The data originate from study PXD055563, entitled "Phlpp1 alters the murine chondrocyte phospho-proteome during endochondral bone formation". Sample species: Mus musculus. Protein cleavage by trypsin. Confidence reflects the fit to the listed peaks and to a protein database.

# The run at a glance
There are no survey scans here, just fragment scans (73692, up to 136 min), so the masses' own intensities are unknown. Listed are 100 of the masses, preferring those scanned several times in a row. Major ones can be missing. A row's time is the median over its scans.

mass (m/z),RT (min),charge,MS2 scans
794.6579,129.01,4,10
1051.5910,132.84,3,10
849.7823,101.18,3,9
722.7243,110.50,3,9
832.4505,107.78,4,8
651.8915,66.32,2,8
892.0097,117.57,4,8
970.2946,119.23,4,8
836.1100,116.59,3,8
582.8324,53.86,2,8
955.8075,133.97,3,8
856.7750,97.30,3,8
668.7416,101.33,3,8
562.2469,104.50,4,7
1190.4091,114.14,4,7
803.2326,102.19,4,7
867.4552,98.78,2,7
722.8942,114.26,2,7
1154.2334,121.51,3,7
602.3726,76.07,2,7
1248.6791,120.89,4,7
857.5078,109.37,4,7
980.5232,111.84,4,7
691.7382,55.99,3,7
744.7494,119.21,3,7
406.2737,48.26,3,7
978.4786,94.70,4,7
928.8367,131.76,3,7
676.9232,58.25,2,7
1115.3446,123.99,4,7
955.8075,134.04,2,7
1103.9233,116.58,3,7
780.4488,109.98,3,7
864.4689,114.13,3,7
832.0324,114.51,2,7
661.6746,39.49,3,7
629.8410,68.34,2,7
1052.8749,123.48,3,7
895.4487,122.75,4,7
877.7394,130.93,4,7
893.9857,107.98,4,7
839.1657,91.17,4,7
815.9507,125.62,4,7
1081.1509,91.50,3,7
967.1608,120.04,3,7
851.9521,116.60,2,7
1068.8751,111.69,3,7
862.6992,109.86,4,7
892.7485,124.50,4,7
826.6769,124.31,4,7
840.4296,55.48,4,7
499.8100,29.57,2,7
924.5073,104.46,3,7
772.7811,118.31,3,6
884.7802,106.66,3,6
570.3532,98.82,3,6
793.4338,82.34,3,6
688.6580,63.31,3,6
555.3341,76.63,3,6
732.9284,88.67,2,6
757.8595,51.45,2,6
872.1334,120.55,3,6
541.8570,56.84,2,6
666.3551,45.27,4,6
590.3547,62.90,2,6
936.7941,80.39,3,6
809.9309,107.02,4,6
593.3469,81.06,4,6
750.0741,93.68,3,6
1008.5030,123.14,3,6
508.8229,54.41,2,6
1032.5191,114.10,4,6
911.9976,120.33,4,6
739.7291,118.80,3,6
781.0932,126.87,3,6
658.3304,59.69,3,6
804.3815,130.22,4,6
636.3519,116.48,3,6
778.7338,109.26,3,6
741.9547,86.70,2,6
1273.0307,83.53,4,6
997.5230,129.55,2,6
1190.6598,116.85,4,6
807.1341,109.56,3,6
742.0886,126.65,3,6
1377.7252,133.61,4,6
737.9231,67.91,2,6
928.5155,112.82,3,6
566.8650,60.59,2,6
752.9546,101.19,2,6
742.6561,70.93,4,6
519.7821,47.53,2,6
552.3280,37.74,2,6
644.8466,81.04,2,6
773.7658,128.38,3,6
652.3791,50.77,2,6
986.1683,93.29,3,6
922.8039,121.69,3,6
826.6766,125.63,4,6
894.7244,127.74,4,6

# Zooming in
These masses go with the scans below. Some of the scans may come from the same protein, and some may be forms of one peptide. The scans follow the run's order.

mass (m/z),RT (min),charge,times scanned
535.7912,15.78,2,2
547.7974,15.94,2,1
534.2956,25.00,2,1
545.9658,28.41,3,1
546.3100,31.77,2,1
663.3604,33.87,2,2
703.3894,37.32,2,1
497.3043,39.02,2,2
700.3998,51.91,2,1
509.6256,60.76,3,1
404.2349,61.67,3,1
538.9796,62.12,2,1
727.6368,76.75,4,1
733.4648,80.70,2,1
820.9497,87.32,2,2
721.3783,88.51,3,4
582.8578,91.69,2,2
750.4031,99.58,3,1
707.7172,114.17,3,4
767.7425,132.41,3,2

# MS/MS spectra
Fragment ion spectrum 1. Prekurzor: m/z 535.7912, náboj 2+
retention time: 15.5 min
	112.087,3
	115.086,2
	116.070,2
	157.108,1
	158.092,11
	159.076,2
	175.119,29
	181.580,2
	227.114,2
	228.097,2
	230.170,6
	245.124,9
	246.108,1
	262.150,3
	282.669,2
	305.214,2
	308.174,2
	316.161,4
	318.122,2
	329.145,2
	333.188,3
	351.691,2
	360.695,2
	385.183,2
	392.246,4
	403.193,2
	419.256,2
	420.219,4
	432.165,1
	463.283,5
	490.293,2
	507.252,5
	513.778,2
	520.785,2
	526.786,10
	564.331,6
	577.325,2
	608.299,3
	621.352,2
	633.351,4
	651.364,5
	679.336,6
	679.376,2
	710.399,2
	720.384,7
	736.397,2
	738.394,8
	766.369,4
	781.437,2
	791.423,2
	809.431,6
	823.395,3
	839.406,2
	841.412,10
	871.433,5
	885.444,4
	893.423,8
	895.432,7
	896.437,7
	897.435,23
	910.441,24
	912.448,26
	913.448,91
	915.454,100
Interpreted peaks: 175.119 = y1, 262.150 = y2, 333.188 = y3, 420.219 = y4, 507.252 = y5, 608.299 = y6, 679.336 = y7, 392.246 = b1, 463.283 = b2, 564.331 = b3, 651.364 = b4, 738.394 = b5, 809.431 = b6, 157.108 = y1-H2O, 158.092 = y1-NH3, 245.124 = y2-NH3, 316.161 = y3-NH3, 403.193 = y4-NH3, 633.351 = b4-H2O, 720.384 = b5-H2O, 791.423 = b6-H2O, 710.399 = a5, 781.437 = a6, 526.786 = precursor-H2O^2+, 228.097 = int. SSA-H2O, 246.108 = int. SSA, 112.087 = R-NH3 immonium, 305.214 = intact tag
Interpretation: (tmtpro)-SATSSASR
Estimated probability: 0.99
Not ruled out: nothing close
From: FERM, ARHGEF and pleckstrin domain-containing protein 1 (Farp1, F8VPU2)

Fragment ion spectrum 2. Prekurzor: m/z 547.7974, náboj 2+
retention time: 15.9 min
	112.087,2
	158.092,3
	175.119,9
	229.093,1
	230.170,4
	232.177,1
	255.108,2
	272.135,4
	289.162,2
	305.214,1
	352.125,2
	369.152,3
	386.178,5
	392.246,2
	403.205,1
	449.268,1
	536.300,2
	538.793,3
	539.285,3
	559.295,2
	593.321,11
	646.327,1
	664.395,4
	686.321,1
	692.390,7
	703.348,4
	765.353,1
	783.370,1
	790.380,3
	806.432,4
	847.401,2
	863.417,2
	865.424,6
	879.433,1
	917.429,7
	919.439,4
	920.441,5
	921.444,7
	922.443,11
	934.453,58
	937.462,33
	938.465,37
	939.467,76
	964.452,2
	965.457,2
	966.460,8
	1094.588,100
Interpreted peaks: 175.119 = y1, 289.162 = y2, 403.205 = y3, 559.295 = y5, 646.327 = y6, 703.348 = y7, 392.246 = b1, 449.268 = b2, 536.300 = b3, 593.321 = b4, 692.390 = b5, 806.432 = b6, 158.092 = y1-NH3, 272.135 = y2-NH3, 386.178 = y3-NH3, 686.321 = y7-NH3, 664.395 = a5, 538.793 = precursor-H2O^2+, 539.285 = precursor-NH3^2+, 1094.588 = precursor, 112.087 = R-NH3 immonium, 305.214 = intact tag
Interpretation: (tmtpro)-SGSGVNNR
Estimated probability: 0.90
Not ruled out: nothing close
From: Golgi SNAP receptor complex member 1 (Gosr1, O88630)

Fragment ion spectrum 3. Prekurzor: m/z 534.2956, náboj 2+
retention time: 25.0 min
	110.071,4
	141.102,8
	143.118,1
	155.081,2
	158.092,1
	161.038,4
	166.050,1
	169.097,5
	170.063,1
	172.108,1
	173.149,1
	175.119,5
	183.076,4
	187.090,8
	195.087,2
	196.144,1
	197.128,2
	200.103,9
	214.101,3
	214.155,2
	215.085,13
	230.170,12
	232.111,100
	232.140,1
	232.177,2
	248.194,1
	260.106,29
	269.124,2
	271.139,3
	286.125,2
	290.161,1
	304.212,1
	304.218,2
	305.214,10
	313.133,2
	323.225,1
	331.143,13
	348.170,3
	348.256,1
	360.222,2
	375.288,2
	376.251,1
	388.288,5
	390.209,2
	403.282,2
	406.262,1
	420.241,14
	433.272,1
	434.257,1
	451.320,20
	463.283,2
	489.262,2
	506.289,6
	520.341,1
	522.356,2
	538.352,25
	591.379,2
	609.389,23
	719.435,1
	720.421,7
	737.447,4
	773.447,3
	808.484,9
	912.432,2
Interpreted peaks: 451.320 = y1, 538.352 = y2, 609.389 = y3, 737.447 = y4, 808.484 = y5, 260.106 = b2, 331.143 = b3, 520.341 = y2-H2O, 591.379 = y3-H2O, 719.435 = y4-H2O, 720.421 = y4-NH3, 360.222 = y4-H2O^2+, 313.133 = b3-H2O, 232.111 = a2, 172.108 = int. AQ-CO, 200.103 = int. AQ, 271.139 = int. AQA, 305.214 = intact tag
Interpretation: C(cam)VAQASK(tmtpro)
Estimated probability: 0.98
Not ruled out: nothing close
From: 26S proteasome non-ATPase regulatory subunit 11 (Psmd11, Q8BG32)

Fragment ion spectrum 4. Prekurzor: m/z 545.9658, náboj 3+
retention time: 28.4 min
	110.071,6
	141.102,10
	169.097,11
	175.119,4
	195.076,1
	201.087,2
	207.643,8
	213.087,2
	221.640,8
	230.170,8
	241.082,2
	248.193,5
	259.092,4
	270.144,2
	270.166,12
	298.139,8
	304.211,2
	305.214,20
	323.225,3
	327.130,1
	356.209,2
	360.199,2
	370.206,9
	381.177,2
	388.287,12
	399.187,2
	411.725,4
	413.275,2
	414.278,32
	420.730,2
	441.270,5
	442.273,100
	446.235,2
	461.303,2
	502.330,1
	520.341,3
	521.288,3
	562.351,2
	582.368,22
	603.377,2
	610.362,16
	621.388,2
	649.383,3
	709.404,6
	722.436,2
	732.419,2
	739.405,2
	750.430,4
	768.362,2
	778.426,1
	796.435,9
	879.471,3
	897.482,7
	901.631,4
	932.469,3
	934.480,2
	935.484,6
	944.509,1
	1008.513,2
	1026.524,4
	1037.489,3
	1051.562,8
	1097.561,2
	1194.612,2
Interpreted peaks: 709.404 = y3, 796.435 = y4, 897.482 = y5, 1026.524 = y6, 1097.561 = y7, 1194.612 = y8, 442.273 = b1, 221.640 = b1^2+, 270.166 = b2^2+, 610.362 = b3, 739.405 = b4, 370.206 = b4^2+, 420.730 = b5^2+, 259.092 = y2-H2O, 778.426 = y4-H2O, 879.471 = y5-H2O, 1008.513 = y6-H2O, 411.725 = b5-H2O^2+, 414.278 = a1, 582.368 = a3, 141.102 = int. PA-CO, 169.097 = int. PA, 201.087 = int. AE, 298.139 = int. PAE, 399.187 = int. PAET, 502.330 = int. SK(tmtpro)-H2O, 520.341 = int. SK(tmtpro), 562.351 = int. K(tmtpro)E, 603.377 = int. TSK(tmtpro)-H2O, 621.388 = int. TSK(tmtpro), 649.383 = int. SK(tmtpro)E, 750.430 = int. ETSK(tmtpro), 110.071 = H immonium, 305.214 = intact tag
Interpretation: (tmtpro)-HPAETSK(tmtpro)EE
Estimated probability: 0.99
Not ruled out: nothing close
From: Major facilitator superfamily domain-containing protein 10 (Mfsd10, Q9D2V8)

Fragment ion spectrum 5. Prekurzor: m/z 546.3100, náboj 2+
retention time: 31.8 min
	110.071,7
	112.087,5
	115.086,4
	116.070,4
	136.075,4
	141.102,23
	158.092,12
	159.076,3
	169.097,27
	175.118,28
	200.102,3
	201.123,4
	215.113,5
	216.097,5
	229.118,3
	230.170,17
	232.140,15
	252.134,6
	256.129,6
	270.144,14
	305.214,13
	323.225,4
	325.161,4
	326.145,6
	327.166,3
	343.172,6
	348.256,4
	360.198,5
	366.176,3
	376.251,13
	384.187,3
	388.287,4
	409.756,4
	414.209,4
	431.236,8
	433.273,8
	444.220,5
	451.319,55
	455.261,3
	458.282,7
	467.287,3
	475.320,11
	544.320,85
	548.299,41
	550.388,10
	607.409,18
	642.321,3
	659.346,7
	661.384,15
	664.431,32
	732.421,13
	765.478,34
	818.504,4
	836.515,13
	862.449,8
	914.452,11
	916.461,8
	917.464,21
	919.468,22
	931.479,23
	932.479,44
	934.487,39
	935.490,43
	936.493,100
Interpreted peaks: 175.118 = y1, 232.140 = y2, 360.198 = y3, 431.236 = y4, 544.320 = y5, 659.346 = y6, 433.273 = b1, 548.299 = b2, 661.384 = b3, 732.421 = b4, 158.092 = y1-NH3, 215.113 = y2-NH3, 343.172 = y3-NH3, 414.209 = y4-NH3, 642.321 = y6-NH3, 112.087 = R-NH3 immonium, 305.214 = intact tag
Interpretation: (tmtpro)-QDLAQGR
Estimated probability: 0.99
Not ruled out: nothing close
From: FERM, ARHGEF and pleckstrin domain-containing protein 1 (Farp1, F8VPU2)

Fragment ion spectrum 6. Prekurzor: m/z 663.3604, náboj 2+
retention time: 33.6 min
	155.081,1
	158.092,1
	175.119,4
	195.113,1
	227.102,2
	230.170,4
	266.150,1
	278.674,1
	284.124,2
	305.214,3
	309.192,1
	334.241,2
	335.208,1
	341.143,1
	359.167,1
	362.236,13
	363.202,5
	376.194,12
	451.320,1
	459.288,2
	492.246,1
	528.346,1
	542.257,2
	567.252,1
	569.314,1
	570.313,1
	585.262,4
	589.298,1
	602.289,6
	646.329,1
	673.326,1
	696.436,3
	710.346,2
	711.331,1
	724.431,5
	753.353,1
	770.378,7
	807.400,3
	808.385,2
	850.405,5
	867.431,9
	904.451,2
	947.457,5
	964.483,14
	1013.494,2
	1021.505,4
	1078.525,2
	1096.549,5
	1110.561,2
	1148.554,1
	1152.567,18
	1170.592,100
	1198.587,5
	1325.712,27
Interpreted peaks: 175.119 = y1, 376.194 = y4, 602.289 = y6, 673.326 = y7, 770.378 = y8, 867.431 = y9, 964.483 = y10, 362.236 = b1, 459.288 = b2, 724.431 = b5, 158.092 = y1-NH3, 359.167 = y4-NH3, 585.262 = y6-NH3, 753.353 = y8-NH3, 850.405 = y9-NH3, 947.457 = y10-NH3, 334.241 = a1, 528.346 = a3, 696.436 = a5, 1325.712 = precursor, 266.150 = int. PPA, 284.124 = int. PEG, 341.143 = int. PEGG, 363.202 = int. PPPA, 492.246 = int. PPAPE, 589.298 = int. PPPAPE, 305.214 = intact tag
Interpretation: (tmtpro)-GPPPAPEGGSR
Estimated probability: 0.99
Not ruled out: nothing close
From: Large proline-rich protein BAG6 (Bag6, Q9Z1R2)

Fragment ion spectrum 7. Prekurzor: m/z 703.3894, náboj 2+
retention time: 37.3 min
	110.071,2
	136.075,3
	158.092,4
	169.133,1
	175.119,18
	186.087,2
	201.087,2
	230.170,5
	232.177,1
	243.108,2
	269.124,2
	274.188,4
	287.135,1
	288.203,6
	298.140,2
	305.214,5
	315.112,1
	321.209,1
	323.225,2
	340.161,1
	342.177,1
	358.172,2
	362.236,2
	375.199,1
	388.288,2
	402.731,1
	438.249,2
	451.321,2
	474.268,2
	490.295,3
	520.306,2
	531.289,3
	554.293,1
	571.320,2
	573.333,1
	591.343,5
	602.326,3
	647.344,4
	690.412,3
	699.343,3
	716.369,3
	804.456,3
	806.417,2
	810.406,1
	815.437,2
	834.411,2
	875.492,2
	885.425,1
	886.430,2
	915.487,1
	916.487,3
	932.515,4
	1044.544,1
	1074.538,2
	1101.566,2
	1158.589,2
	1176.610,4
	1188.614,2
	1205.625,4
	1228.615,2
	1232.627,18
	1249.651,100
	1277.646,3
Interpreted peaks: 175.119 = y1, 375.199 = y3, 474.268 = y4, 531.289 = y5, 602.326 = y6, 716.369 = y7, 815.437 = y8, 916.487 = y9, 1044.544 = y10, 362.236 = b1, 490.295 = b2, 591.343 = b3, 690.412 = b4, 804.456 = b5, 875.492 = b6, 932.515 = b7, 158.092 = y1-NH3, 287.135 = y2-NH3, 358.172 = y3-NH3, 699.343 = y7-NH3, 573.333 = b3-H2O, 915.487 = b7-NH3, 243.108 = int. NAG, 342.177 = int. VNAG, 305.214 = intact tag
Interpretation: (tmtpro)-GQTVNAGVAER
Estimated probability: 0.99
Not ruled out: nothing close
From: Menin (Men1, O88559)

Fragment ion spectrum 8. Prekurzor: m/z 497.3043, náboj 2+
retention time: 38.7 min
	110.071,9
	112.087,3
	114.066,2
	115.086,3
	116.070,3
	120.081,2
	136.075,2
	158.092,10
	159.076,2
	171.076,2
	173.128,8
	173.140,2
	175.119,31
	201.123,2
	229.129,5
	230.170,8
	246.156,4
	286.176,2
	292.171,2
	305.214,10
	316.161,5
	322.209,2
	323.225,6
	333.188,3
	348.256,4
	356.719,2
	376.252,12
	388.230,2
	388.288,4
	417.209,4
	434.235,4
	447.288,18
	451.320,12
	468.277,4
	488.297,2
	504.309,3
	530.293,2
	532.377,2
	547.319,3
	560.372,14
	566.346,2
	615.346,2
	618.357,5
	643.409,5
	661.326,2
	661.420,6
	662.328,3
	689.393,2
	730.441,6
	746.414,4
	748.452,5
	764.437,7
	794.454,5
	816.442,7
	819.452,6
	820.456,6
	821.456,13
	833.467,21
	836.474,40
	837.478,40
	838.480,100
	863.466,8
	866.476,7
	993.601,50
Interpreted peaks: 175.119 = y1, 246.156 = y2, 333.188 = y3, 434.235 = y4, 547.319 = y5, 618.357 = y6, 376.252 = b1, 447.288 = b2, 560.372 = b3, 661.420 = b4, 748.452 = b5, 158.092 = y1-NH3, 229.129 = y2-NH3, 316.161 = y3-NH3, 417.209 = y4-NH3, 530.293 = y5-NH3, 643.409 = b4-H2O, 730.441 = b5-H2O, 348.256 = a1, 532.377 = a3, 488.297 = precursor-H2O^2+, 993.601 = precursor, 286.176 = int. ALT, 112.087 = R-NH3 immonium, 305.214 = intact tag
Interpretation: (tmtpro)-AALTSAR
Estimated probability: 0.99
Not ruled out: nothing close
From: 26S proteasome non-ATPase regulatory subunit 11 (Psmd11, Q8BG32)

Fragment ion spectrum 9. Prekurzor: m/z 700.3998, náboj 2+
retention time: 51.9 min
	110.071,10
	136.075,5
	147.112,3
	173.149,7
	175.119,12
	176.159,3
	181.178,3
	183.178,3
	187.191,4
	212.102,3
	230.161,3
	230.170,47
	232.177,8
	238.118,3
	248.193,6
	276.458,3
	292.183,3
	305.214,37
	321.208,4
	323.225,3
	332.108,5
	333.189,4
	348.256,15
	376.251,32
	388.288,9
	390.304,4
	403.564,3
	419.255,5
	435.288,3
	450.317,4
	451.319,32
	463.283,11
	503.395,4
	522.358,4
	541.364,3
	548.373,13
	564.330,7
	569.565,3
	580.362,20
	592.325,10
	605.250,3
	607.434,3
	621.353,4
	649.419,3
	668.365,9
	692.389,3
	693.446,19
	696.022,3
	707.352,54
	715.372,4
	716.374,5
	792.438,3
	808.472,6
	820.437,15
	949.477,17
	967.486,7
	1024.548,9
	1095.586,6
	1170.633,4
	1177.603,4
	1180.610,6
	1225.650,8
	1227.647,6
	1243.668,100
Interpreted peaks: 451.319 = y1, 580.362 = y2, 693.446 = y3, 808.472 = y4, 1024.548 = y6, 376.251 = b1, 463.283 = b2, 592.325 = b3, 707.352 = b4, 820.437 = b5, 949.477 = b6, 348.256 = a1, 435.288 = a2, 564.330 = a3, 792.438 = a5, 332.108 = int. SED, 305.214 = intact tag
Interpretation: (tmtpro)-ASEDLEK(tmtpro)
Estimated probability: 0.90
Not ruled out: (tmtpro)-ASEDIEK(tmtpro) 0.05
The sequence fits with Ile and with Leu.
From: Histone acetyltransferase KAT7 (Kat7, Q5SVQ0) (or a close relative)

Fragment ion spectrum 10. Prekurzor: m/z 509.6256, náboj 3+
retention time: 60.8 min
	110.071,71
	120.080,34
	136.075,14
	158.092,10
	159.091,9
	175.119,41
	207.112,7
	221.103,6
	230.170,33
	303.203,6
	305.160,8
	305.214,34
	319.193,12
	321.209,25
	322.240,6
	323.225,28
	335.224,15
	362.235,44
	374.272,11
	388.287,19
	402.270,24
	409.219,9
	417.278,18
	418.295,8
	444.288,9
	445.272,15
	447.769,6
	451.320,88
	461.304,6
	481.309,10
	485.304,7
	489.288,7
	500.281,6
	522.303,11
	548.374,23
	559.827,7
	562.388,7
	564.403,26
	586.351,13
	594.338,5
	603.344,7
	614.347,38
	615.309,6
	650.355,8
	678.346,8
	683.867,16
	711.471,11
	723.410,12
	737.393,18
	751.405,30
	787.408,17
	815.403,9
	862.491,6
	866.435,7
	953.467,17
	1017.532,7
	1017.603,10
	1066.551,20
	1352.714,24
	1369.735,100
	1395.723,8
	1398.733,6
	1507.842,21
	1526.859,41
Interpreted peaks: 175.119 = y1, 409.219 = y3, 522.303 = y4, 650.355 = y5, 737.393 = y6, 866.435 = y7, 953.467 = y8, 1066.551 = y9, 559.827 = b7^2+, 603.344 = b8^2+, 158.092 = y1-NH3, 305.160 = y2-NH3, 594.338 = b8-H2O^2+, 1526.859 = precursor, 120.080 = F immonium, 305.214 = intact tag
Interpretation: (tmtpro)-RLSESQLSFR
Estimated probability: 0.99
Not ruled out: nothing close
From: RNA-binding protein 14 (Rbm14, Q8C2Q3)

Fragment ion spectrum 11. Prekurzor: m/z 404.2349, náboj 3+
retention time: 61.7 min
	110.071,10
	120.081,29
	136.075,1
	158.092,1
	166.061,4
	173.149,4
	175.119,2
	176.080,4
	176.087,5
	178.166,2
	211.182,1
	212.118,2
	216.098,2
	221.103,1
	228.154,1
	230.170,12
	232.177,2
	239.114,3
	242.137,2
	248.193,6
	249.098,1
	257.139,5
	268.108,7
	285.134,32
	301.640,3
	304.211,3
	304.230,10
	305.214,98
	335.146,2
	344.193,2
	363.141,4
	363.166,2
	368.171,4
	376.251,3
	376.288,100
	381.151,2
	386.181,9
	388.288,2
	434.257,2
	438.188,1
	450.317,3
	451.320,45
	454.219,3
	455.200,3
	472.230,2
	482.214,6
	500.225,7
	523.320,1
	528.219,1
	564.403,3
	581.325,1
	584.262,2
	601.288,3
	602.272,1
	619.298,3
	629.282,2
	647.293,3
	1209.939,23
Interpreted peaks: 451.320 = y1, 564.403 = y2, 285.134 = b2, 386.181 = b3, 500.225 = b4, 647.293 = b5, 368.171 = b3-H2O, 482.214 = b4-H2O, 629.282 = b5-H2O, 257.139 = a2, 472.230 = a4, 619.298 = a5, 363.166 = int. TNF, 110.071 = H immonium, 120.081 = F immonium, 305.214 = intact tag
Interpretation: FHTNFLK(tmtpro)
Estimated probability: 0.99
Not ruled out: nothing close
From: FERM, ARHGEF and pleckstrin domain-containing protein 1 (Farp1, F8VPU2)

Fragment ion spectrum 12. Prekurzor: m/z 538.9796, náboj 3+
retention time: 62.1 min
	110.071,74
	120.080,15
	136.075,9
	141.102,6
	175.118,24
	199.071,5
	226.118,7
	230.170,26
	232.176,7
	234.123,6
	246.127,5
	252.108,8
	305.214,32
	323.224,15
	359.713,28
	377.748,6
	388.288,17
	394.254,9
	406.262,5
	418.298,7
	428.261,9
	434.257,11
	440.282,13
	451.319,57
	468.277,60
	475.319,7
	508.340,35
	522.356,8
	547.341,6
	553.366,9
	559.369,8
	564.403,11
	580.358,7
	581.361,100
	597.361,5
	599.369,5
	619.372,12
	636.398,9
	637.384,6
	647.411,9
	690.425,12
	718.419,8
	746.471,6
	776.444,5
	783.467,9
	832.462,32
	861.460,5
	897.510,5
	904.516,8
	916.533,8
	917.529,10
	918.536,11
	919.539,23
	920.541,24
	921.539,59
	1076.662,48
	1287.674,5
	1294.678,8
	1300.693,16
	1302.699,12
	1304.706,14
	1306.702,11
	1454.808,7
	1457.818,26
Interpreted peaks: 451.319 = y1, 508.340 = y2, 636.398 = y3, 783.467 = y4, 897.510 = y5, 468.277 = b1, 581.361 = b2, 718.419 = b3, 359.713 = b3^2+, 832.462 = b4, 619.372 = y3-NH3, 440.282 = a1, 553.366 = a2, 690.425 = a3, 252.108 = int. HN, 110.071 = H immonium, 120.080 = F immonium, 136.075 = Y immonium, 305.214 = intact tag
Interpretation: (tmtpro)-YLHNFQGK(tmtpro)
Estimated probability: 0.99
Not ruled out: nothing close
From: Histone acetyltransferase KAT7 (Kat7, Q5SVQ0)

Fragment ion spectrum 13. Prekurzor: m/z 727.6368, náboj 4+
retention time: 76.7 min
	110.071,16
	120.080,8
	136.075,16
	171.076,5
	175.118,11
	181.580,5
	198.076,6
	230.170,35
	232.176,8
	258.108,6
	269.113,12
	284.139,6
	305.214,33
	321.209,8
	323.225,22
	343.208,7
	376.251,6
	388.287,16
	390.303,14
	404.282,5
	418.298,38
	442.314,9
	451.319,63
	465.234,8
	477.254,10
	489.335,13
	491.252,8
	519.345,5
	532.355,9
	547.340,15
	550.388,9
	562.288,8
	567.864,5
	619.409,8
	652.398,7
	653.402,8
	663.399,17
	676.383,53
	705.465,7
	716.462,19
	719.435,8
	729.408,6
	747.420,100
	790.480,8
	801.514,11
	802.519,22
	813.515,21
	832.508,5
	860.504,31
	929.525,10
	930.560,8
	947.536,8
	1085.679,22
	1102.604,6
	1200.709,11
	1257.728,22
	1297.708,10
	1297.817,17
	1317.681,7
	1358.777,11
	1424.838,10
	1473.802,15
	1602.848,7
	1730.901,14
Interpreted peaks: 451.319 = y1, 442.314 = y2^2+, 1085.679 = y4, 1200.709 = y5, 1257.728 = y6, 1358.777 = y7, 1473.802 = y8, 1602.848 = y9, 1730.901 = y11, 418.298 = b1, 547.340 = b2, 676.383 = b3, 747.420 = b4, 860.504 = b5, 947.536 = b6, 729.408 = b4-H2O, 929.525 = b6-H2O, 390.303 = a1, 519.345 = a2, 832.508 = a5, 258.108 = int. EGA, 305.214 = intact tag
Interpretation: (tmtpro)-LEEALSTEGAEDTGN(deam)SDK(tmtpro)K(tmtpro)
Estimated probability: 0.99
Not ruled out: nothing close
From: Protein phosphatase 1G (Ppm1g, Q61074)

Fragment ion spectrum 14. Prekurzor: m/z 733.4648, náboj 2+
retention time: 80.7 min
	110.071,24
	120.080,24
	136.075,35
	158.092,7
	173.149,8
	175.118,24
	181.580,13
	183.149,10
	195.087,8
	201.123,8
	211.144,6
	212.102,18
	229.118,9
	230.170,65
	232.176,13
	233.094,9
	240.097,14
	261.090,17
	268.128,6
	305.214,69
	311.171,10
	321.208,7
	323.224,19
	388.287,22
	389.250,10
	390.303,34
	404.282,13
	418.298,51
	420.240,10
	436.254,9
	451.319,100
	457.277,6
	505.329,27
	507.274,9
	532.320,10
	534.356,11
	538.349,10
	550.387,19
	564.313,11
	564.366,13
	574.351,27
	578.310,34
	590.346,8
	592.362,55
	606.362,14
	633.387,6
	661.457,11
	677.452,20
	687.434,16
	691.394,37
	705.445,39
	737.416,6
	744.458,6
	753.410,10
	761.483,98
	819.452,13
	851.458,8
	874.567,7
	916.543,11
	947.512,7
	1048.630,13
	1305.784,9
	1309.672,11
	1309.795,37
Interpreted peaks: 451.319 = y1, 550.387 = y2, 761.483 = y4, 874.567 = y5, 1048.630 = y7, 418.298 = b1, 505.329 = b2, 592.362 = b3, 705.445 = b4, 916.543 = b6, 744.458 = y4-NH3, 574.351 = b3-H2O, 687.434 = b4-H2O, 390.303 = a1, 564.366 = a3, 677.452 = a4, 311.171 = int. PNV, 305.214 = intact tag
Interpretation: (tmtpro)-ISSLPNVK(tmtpro)
Estimated probability: 0.99
Not ruled out: nothing close
From: Glutathione S-transferase A1 (Gsta1, P13745) (or a close relative)
Probable co-eluting peptide: (tmtpro)-DSAIQQQVANLQM(ox)K(tmtpro) (3+, m/z 733.41): 507.274 = b2, 578.310 = b3, 691.394 = b4, 819.452 = b5, 947.512 = b6

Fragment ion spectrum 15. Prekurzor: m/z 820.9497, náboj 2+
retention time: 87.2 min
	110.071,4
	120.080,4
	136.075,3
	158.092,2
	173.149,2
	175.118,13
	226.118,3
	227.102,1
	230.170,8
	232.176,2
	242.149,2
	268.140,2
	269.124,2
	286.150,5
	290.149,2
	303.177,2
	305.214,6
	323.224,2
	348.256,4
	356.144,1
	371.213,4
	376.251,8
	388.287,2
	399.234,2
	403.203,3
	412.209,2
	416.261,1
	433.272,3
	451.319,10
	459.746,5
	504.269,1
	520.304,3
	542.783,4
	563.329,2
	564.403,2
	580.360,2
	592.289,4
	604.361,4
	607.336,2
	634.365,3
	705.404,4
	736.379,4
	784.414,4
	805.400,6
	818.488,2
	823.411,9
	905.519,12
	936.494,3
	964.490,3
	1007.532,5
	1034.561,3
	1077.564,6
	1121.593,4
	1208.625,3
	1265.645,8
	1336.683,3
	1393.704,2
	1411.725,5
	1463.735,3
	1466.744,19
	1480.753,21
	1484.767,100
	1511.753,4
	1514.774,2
Interpreted peaks: 175.118 = y1, 303.177 = y2, 416.261 = y3, 563.329 = y4, 634.365 = y5, 705.404 = y6, 818.488 = y7, 905.519 = y8, 1034.561 = y9, 1121.593 = y10, 1208.625 = y11, 1265.645 = y12, 376.251 = b1, 433.272 = b2, 520.304 = b3, 607.336 = b4, 736.379 = b5, 823.411 = b6, 936.494 = b7, 1007.532 = b8, 158.092 = y1-NH3, 286.150 = y2-NH3, 399.234 = y3-NH3, 805.400 = b6-H2O, 348.256 = a1, 290.149 = int. AAF, 120.080 = F immonium, 305.214 = intact tag
Interpretation: (tmtpro)-AGSSESIAAFIQR
Estimated probability: 0.99
Not ruled out: nothing close
From: Large proline-rich protein BAG6 (Bag6, Q9Z1R2)

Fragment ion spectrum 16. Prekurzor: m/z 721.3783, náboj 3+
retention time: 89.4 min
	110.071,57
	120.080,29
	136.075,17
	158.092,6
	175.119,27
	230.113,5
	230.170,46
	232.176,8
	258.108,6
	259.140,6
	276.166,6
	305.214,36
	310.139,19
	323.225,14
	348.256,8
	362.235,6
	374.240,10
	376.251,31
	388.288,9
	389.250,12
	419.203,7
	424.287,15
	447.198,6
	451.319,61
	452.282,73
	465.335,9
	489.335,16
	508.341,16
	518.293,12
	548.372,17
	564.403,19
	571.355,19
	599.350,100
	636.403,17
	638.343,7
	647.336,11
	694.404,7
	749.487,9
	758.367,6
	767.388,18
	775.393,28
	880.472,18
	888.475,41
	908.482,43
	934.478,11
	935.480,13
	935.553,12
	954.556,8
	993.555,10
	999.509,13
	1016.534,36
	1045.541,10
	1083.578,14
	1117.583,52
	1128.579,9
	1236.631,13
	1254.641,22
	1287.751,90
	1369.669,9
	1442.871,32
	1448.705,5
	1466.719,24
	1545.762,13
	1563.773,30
Interpreted peaks: 175.119 = y1, 276.166 = y2, 389.250 = y3, 518.293 = y4, 647.336 = y5, 775.393 = y6, 888.475 = y7, 1016.534 = y8, 1117.583 = y9, 1254.641 = y10, 1369.669 = y11, 1466.719 = y12, 1563.773 = y13, 452.282 = b1, 599.350 = b2, 908.482 = b5, 1045.541 = b6, 158.092 = y1-NH3, 259.140 = y2-NH3, 758.367 = y6-NH3, 999.509 = y8-NH3, 1236.631 = y10-H2O, 1448.705 = y12-H2O, 1545.762 = y13-H2O, 1128.579 = b7-H2O, 424.287 = a1, 571.355 = a2, 230.113 = int. TQ, 258.108 = int. QE, 310.139 = int. PPD, 447.198 = int. PPDH, 110.071 = H immonium, 120.080 = F immonium, 305.214 = intact tag
Interpretation: (tmtpro)-FFPPDHTQLQEELTR
Estimated probability: 0.99
Not ruled out: nothing close
From: FERM, ARHGEF and pleckstrin domain-containing protein 1 (Farp1, F8VPU2)
Probable co-eluting peptide: (tmtpro)-AIFLADGK(tmtpro) (2+, m/z 721.95): 451.319 = y1, 489.335 = b2, 508.341 = y2, 636.403 = b3, 694.404 = y4, 749.487 = b4, 935.553 = b6, 954.556 = y6

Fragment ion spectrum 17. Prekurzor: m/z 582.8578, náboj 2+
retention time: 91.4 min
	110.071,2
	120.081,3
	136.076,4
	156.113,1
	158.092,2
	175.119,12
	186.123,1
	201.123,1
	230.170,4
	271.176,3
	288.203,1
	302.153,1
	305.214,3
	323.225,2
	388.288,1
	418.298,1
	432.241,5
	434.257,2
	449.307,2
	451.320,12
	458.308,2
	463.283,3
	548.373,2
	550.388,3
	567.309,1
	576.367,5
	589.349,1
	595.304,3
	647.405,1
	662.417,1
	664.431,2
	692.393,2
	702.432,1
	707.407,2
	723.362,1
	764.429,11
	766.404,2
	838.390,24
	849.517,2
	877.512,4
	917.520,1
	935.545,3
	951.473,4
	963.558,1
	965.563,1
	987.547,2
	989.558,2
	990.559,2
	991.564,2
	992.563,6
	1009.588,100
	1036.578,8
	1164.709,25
Interpreted peaks: 175.119 = y1, 288.203 = y2, 458.308 = y4, 589.349 = y5, 702.432 = y6, 463.283 = b2, 576.367 = b3, 707.407 = b4, 764.429 = b5, 877.512 = b6, 158.092 = y1-NH3, 271.176 = y2-NH3, 548.373 = a3, 849.517 = a6, 1164.709 = precursor, 305.214 = intact tag
Interpretation: (tmtpro)-GTIMGILR
Estimated probability: 0.99
Not ruled out: nothing close
From: Major facilitator superfamily domain-containing protein 10 (Mfsd10, Q9D2V8)

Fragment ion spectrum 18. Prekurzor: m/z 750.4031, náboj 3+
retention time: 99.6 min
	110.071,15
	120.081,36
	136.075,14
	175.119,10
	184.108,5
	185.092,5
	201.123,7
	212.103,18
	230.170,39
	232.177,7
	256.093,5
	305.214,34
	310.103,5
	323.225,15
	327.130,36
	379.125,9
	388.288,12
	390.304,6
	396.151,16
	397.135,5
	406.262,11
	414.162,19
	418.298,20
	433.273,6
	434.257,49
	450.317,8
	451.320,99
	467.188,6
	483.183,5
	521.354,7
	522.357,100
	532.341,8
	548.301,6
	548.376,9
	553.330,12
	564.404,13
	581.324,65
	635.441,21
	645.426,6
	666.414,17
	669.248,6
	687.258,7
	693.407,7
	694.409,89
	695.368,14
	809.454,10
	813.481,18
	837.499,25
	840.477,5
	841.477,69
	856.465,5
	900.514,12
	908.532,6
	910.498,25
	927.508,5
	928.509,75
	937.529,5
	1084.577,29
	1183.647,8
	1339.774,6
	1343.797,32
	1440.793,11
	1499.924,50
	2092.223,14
Interpreted peaks: 451.320 = y1, 522.357 = y2, 635.441 = y3, 837.499 = y5, 908.532 = y6, 434.257 = b1, 581.324 = b2, 694.409 = b3, 841.477 = b4, 928.509 = b5, 910.498 = b5-H2O, 406.262 = a1, 553.330 = a2, 666.414 = a3, 813.481 = a4, 900.514 = a5, 184.108 = int. PN-CO, 185.092 = int. SP, 212.103 = int. PN, 327.130 = int. PND, 414.162 = int. SPND, 120.081 = F immonium, 305.214 = intact tag
Interpretation: (tmtpro)-EFLFSPNDSASDIAK(tmtpro)
Estimated probability: 0.99
Not ruled out: nothing close
From: Ubiquitin-like protein 3 (Ubl3, Q9Z2M6)

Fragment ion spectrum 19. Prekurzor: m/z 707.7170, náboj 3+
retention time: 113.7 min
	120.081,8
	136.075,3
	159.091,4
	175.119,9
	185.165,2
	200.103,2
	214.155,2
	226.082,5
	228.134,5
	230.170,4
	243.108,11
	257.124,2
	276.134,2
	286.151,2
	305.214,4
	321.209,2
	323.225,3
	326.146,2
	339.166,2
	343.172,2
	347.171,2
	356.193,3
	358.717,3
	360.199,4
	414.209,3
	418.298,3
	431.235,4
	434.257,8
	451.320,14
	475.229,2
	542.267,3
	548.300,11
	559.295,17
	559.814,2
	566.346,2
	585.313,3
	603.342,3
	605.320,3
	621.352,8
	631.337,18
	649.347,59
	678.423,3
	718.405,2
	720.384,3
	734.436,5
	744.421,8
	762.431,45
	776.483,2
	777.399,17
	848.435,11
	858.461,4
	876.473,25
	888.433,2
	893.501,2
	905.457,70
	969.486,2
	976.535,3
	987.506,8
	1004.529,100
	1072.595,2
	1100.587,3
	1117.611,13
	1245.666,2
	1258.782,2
Interpreted peaks: 175.119 = y1, 360.199 = y3, 431.235 = y4, 559.295 = y6, 777.399 = y8, 848.435 = y9, 905.457 = y10, 1245.666 = y13, 434.257 = b1, 548.300 = b2, 649.347 = b3, 762.431 = b4, 876.473 = b5, 1004.529 = b6, 1117.611 = b7, 286.151 = y2-NH3, 343.172 = y3-NH3, 414.209 = y4-NH3, 542.267 = y6-NH3, 888.433 = y10-NH3, 631.337 = b3-H2O, 744.421 = b4-H2O, 858.461 = b5-H2O, 987.506 = b6-NH3, 1100.587 = b7-NH3, 621.352 = a3, 734.436 = a4, 976.535 = a6, 200.103 = int. GAA, 228.134 = int. LN, 243.108 = int. NQ, 257.124 = int. AGQ, 276.134 = int. AFG, 347.171 = int. GAAF, 356.193 = int. LNQ, 120.081 = F immonium, 305.214 = intact tag
Interpretation: (tmtpro)-ENTLNQLVGAAFGAAGQR
Estimated probability: 0.99
Not ruled out: nothing close
From: Methylmalonate-semialdehyde/malonate-semialdehyde dehydrogenase [acylating], mitochondrial (Aldh6a1, Q9EQ20)

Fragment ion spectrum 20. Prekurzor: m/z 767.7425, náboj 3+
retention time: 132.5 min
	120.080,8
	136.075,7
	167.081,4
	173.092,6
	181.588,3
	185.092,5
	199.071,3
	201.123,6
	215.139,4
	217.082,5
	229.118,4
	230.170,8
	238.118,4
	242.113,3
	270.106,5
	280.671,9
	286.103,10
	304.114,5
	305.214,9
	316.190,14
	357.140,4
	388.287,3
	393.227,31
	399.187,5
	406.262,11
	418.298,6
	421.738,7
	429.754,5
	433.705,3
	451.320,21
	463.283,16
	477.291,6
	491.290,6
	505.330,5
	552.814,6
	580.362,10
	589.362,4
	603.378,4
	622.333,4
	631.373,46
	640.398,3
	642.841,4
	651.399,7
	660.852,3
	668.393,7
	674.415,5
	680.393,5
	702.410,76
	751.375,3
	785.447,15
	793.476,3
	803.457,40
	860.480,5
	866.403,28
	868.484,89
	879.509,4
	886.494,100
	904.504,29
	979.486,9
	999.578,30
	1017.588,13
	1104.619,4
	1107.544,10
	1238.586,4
Interpreted peaks: 451.320 = y1, 580.362 = y2, 651.399 = y3, 879.509 = y5, 491.290 = b1, 622.333 = b2, 751.375 = b3, 866.403 = b4, 979.486 = b5, 1107.544 = b6, 1238.586 = b7, 305.214 = intact tag
Interpretation: (tmtpro)-WMEDIQMAIDLAEK(tmtpro)
Estimated probability: 0.90
Not ruled out: nothing close
From: FERM, ARHGEF and pleckstrin domain-containing protein 1 (Farp1, F8VPU2)

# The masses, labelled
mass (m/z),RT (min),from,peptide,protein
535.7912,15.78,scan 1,(tmtpro)-SATSSASR,Farp1
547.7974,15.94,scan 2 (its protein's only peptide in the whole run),(tmtpro)-SGSGVNNR,Gosr1 (rests on one peptide)
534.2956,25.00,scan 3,C(cam)VAQASK(tmtpro),Psmd11
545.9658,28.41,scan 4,(tmtpro)-HPAETSK(tmtpro)EE,Mfsd10
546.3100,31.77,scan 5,(tmtpro)-QDLAQGR,Farp1
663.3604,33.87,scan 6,(tmtpro)-GPPPAPEGGSR,Bag6
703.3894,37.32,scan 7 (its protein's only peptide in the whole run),(tmtpro)-GQTVNAGVAER,Men1 (rests on one peptide)
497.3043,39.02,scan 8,(tmtpro)-AALTSAR,Psmd11
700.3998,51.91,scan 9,(tmtpro)-ASEDLEK(tmtpro),Kat7 (or a close relative)
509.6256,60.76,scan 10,(tmtpro)-RLSESQLSFR,Rbm14
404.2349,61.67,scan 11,FHTNFLK(tmtpro),Farp1
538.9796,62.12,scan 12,(tmtpro)-YLHNFQGK(tmtpro),Kat7
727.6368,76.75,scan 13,(tmtpro)-LEEALSTEGAEDTGN(deam)SDK(tmtpro)K(tmtpro),Ppm1g
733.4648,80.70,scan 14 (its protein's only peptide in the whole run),(tmtpro)-ISSLPNVK(tmtpro),Gsta1 (or a close relative) (rests on one peptide)
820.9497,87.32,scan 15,(tmtpro)-AGSSESIAAFIQR,Bag6
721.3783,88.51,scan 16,(tmtpro)-FFPPDHTQLQEELTR,Farp1
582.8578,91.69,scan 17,(tmtpro)-GTIMGILR,Mfsd10
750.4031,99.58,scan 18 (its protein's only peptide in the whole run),(tmtpro)-EFLFSPNDSASDIAK(tmtpro),Ubl3 (rests on one peptide)
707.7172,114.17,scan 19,(tmtpro)-ENTLNQLVGAAFGAAGQR,Aldh6a1
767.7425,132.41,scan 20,(tmtpro)-WMEDIQMAIDLAEK(tmtpro),Farp1

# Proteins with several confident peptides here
- Scans 1, 5, 11, 16 and 20: 5 peptides of FERM, ARHGEF and pleckstrin domain-containing protein 1 (Farp1, F8VPU2). These scans cover residues 119-133, 142-148, 596-602, 850-863 and 1029-1036 of its 1048 residues.
- Scans 3 and 8: 2 peptides of 26S proteasome non-ATPase regulatory subunit 11 (Psmd11, Q8BG32). These scans cover residues 188-194 and 289-295 of its 422 residues.
- Scans 4 and 17: 2 peptides of Major facilitator superfamily domain-containing protein 10 (Mfsd10, Q9D2V8). These scans cover residues 395-402 and 448-456 of its 456 residues.
- Scans 6 and 15: 2 peptides of Large proline-rich protein BAG6 (Bag6, Q9Z1R2). These scans cover residues 742-754 and 1009-1019 of its 1154 residues.
- Scans 9 and 12: 2 peptides of Histone acetyltransferase KAT7 (Kat7, Q5SVQ0). These scans cover residues 319-325 and 532-539 of its 613 residues. 1 of the peptides could also come from a close relative.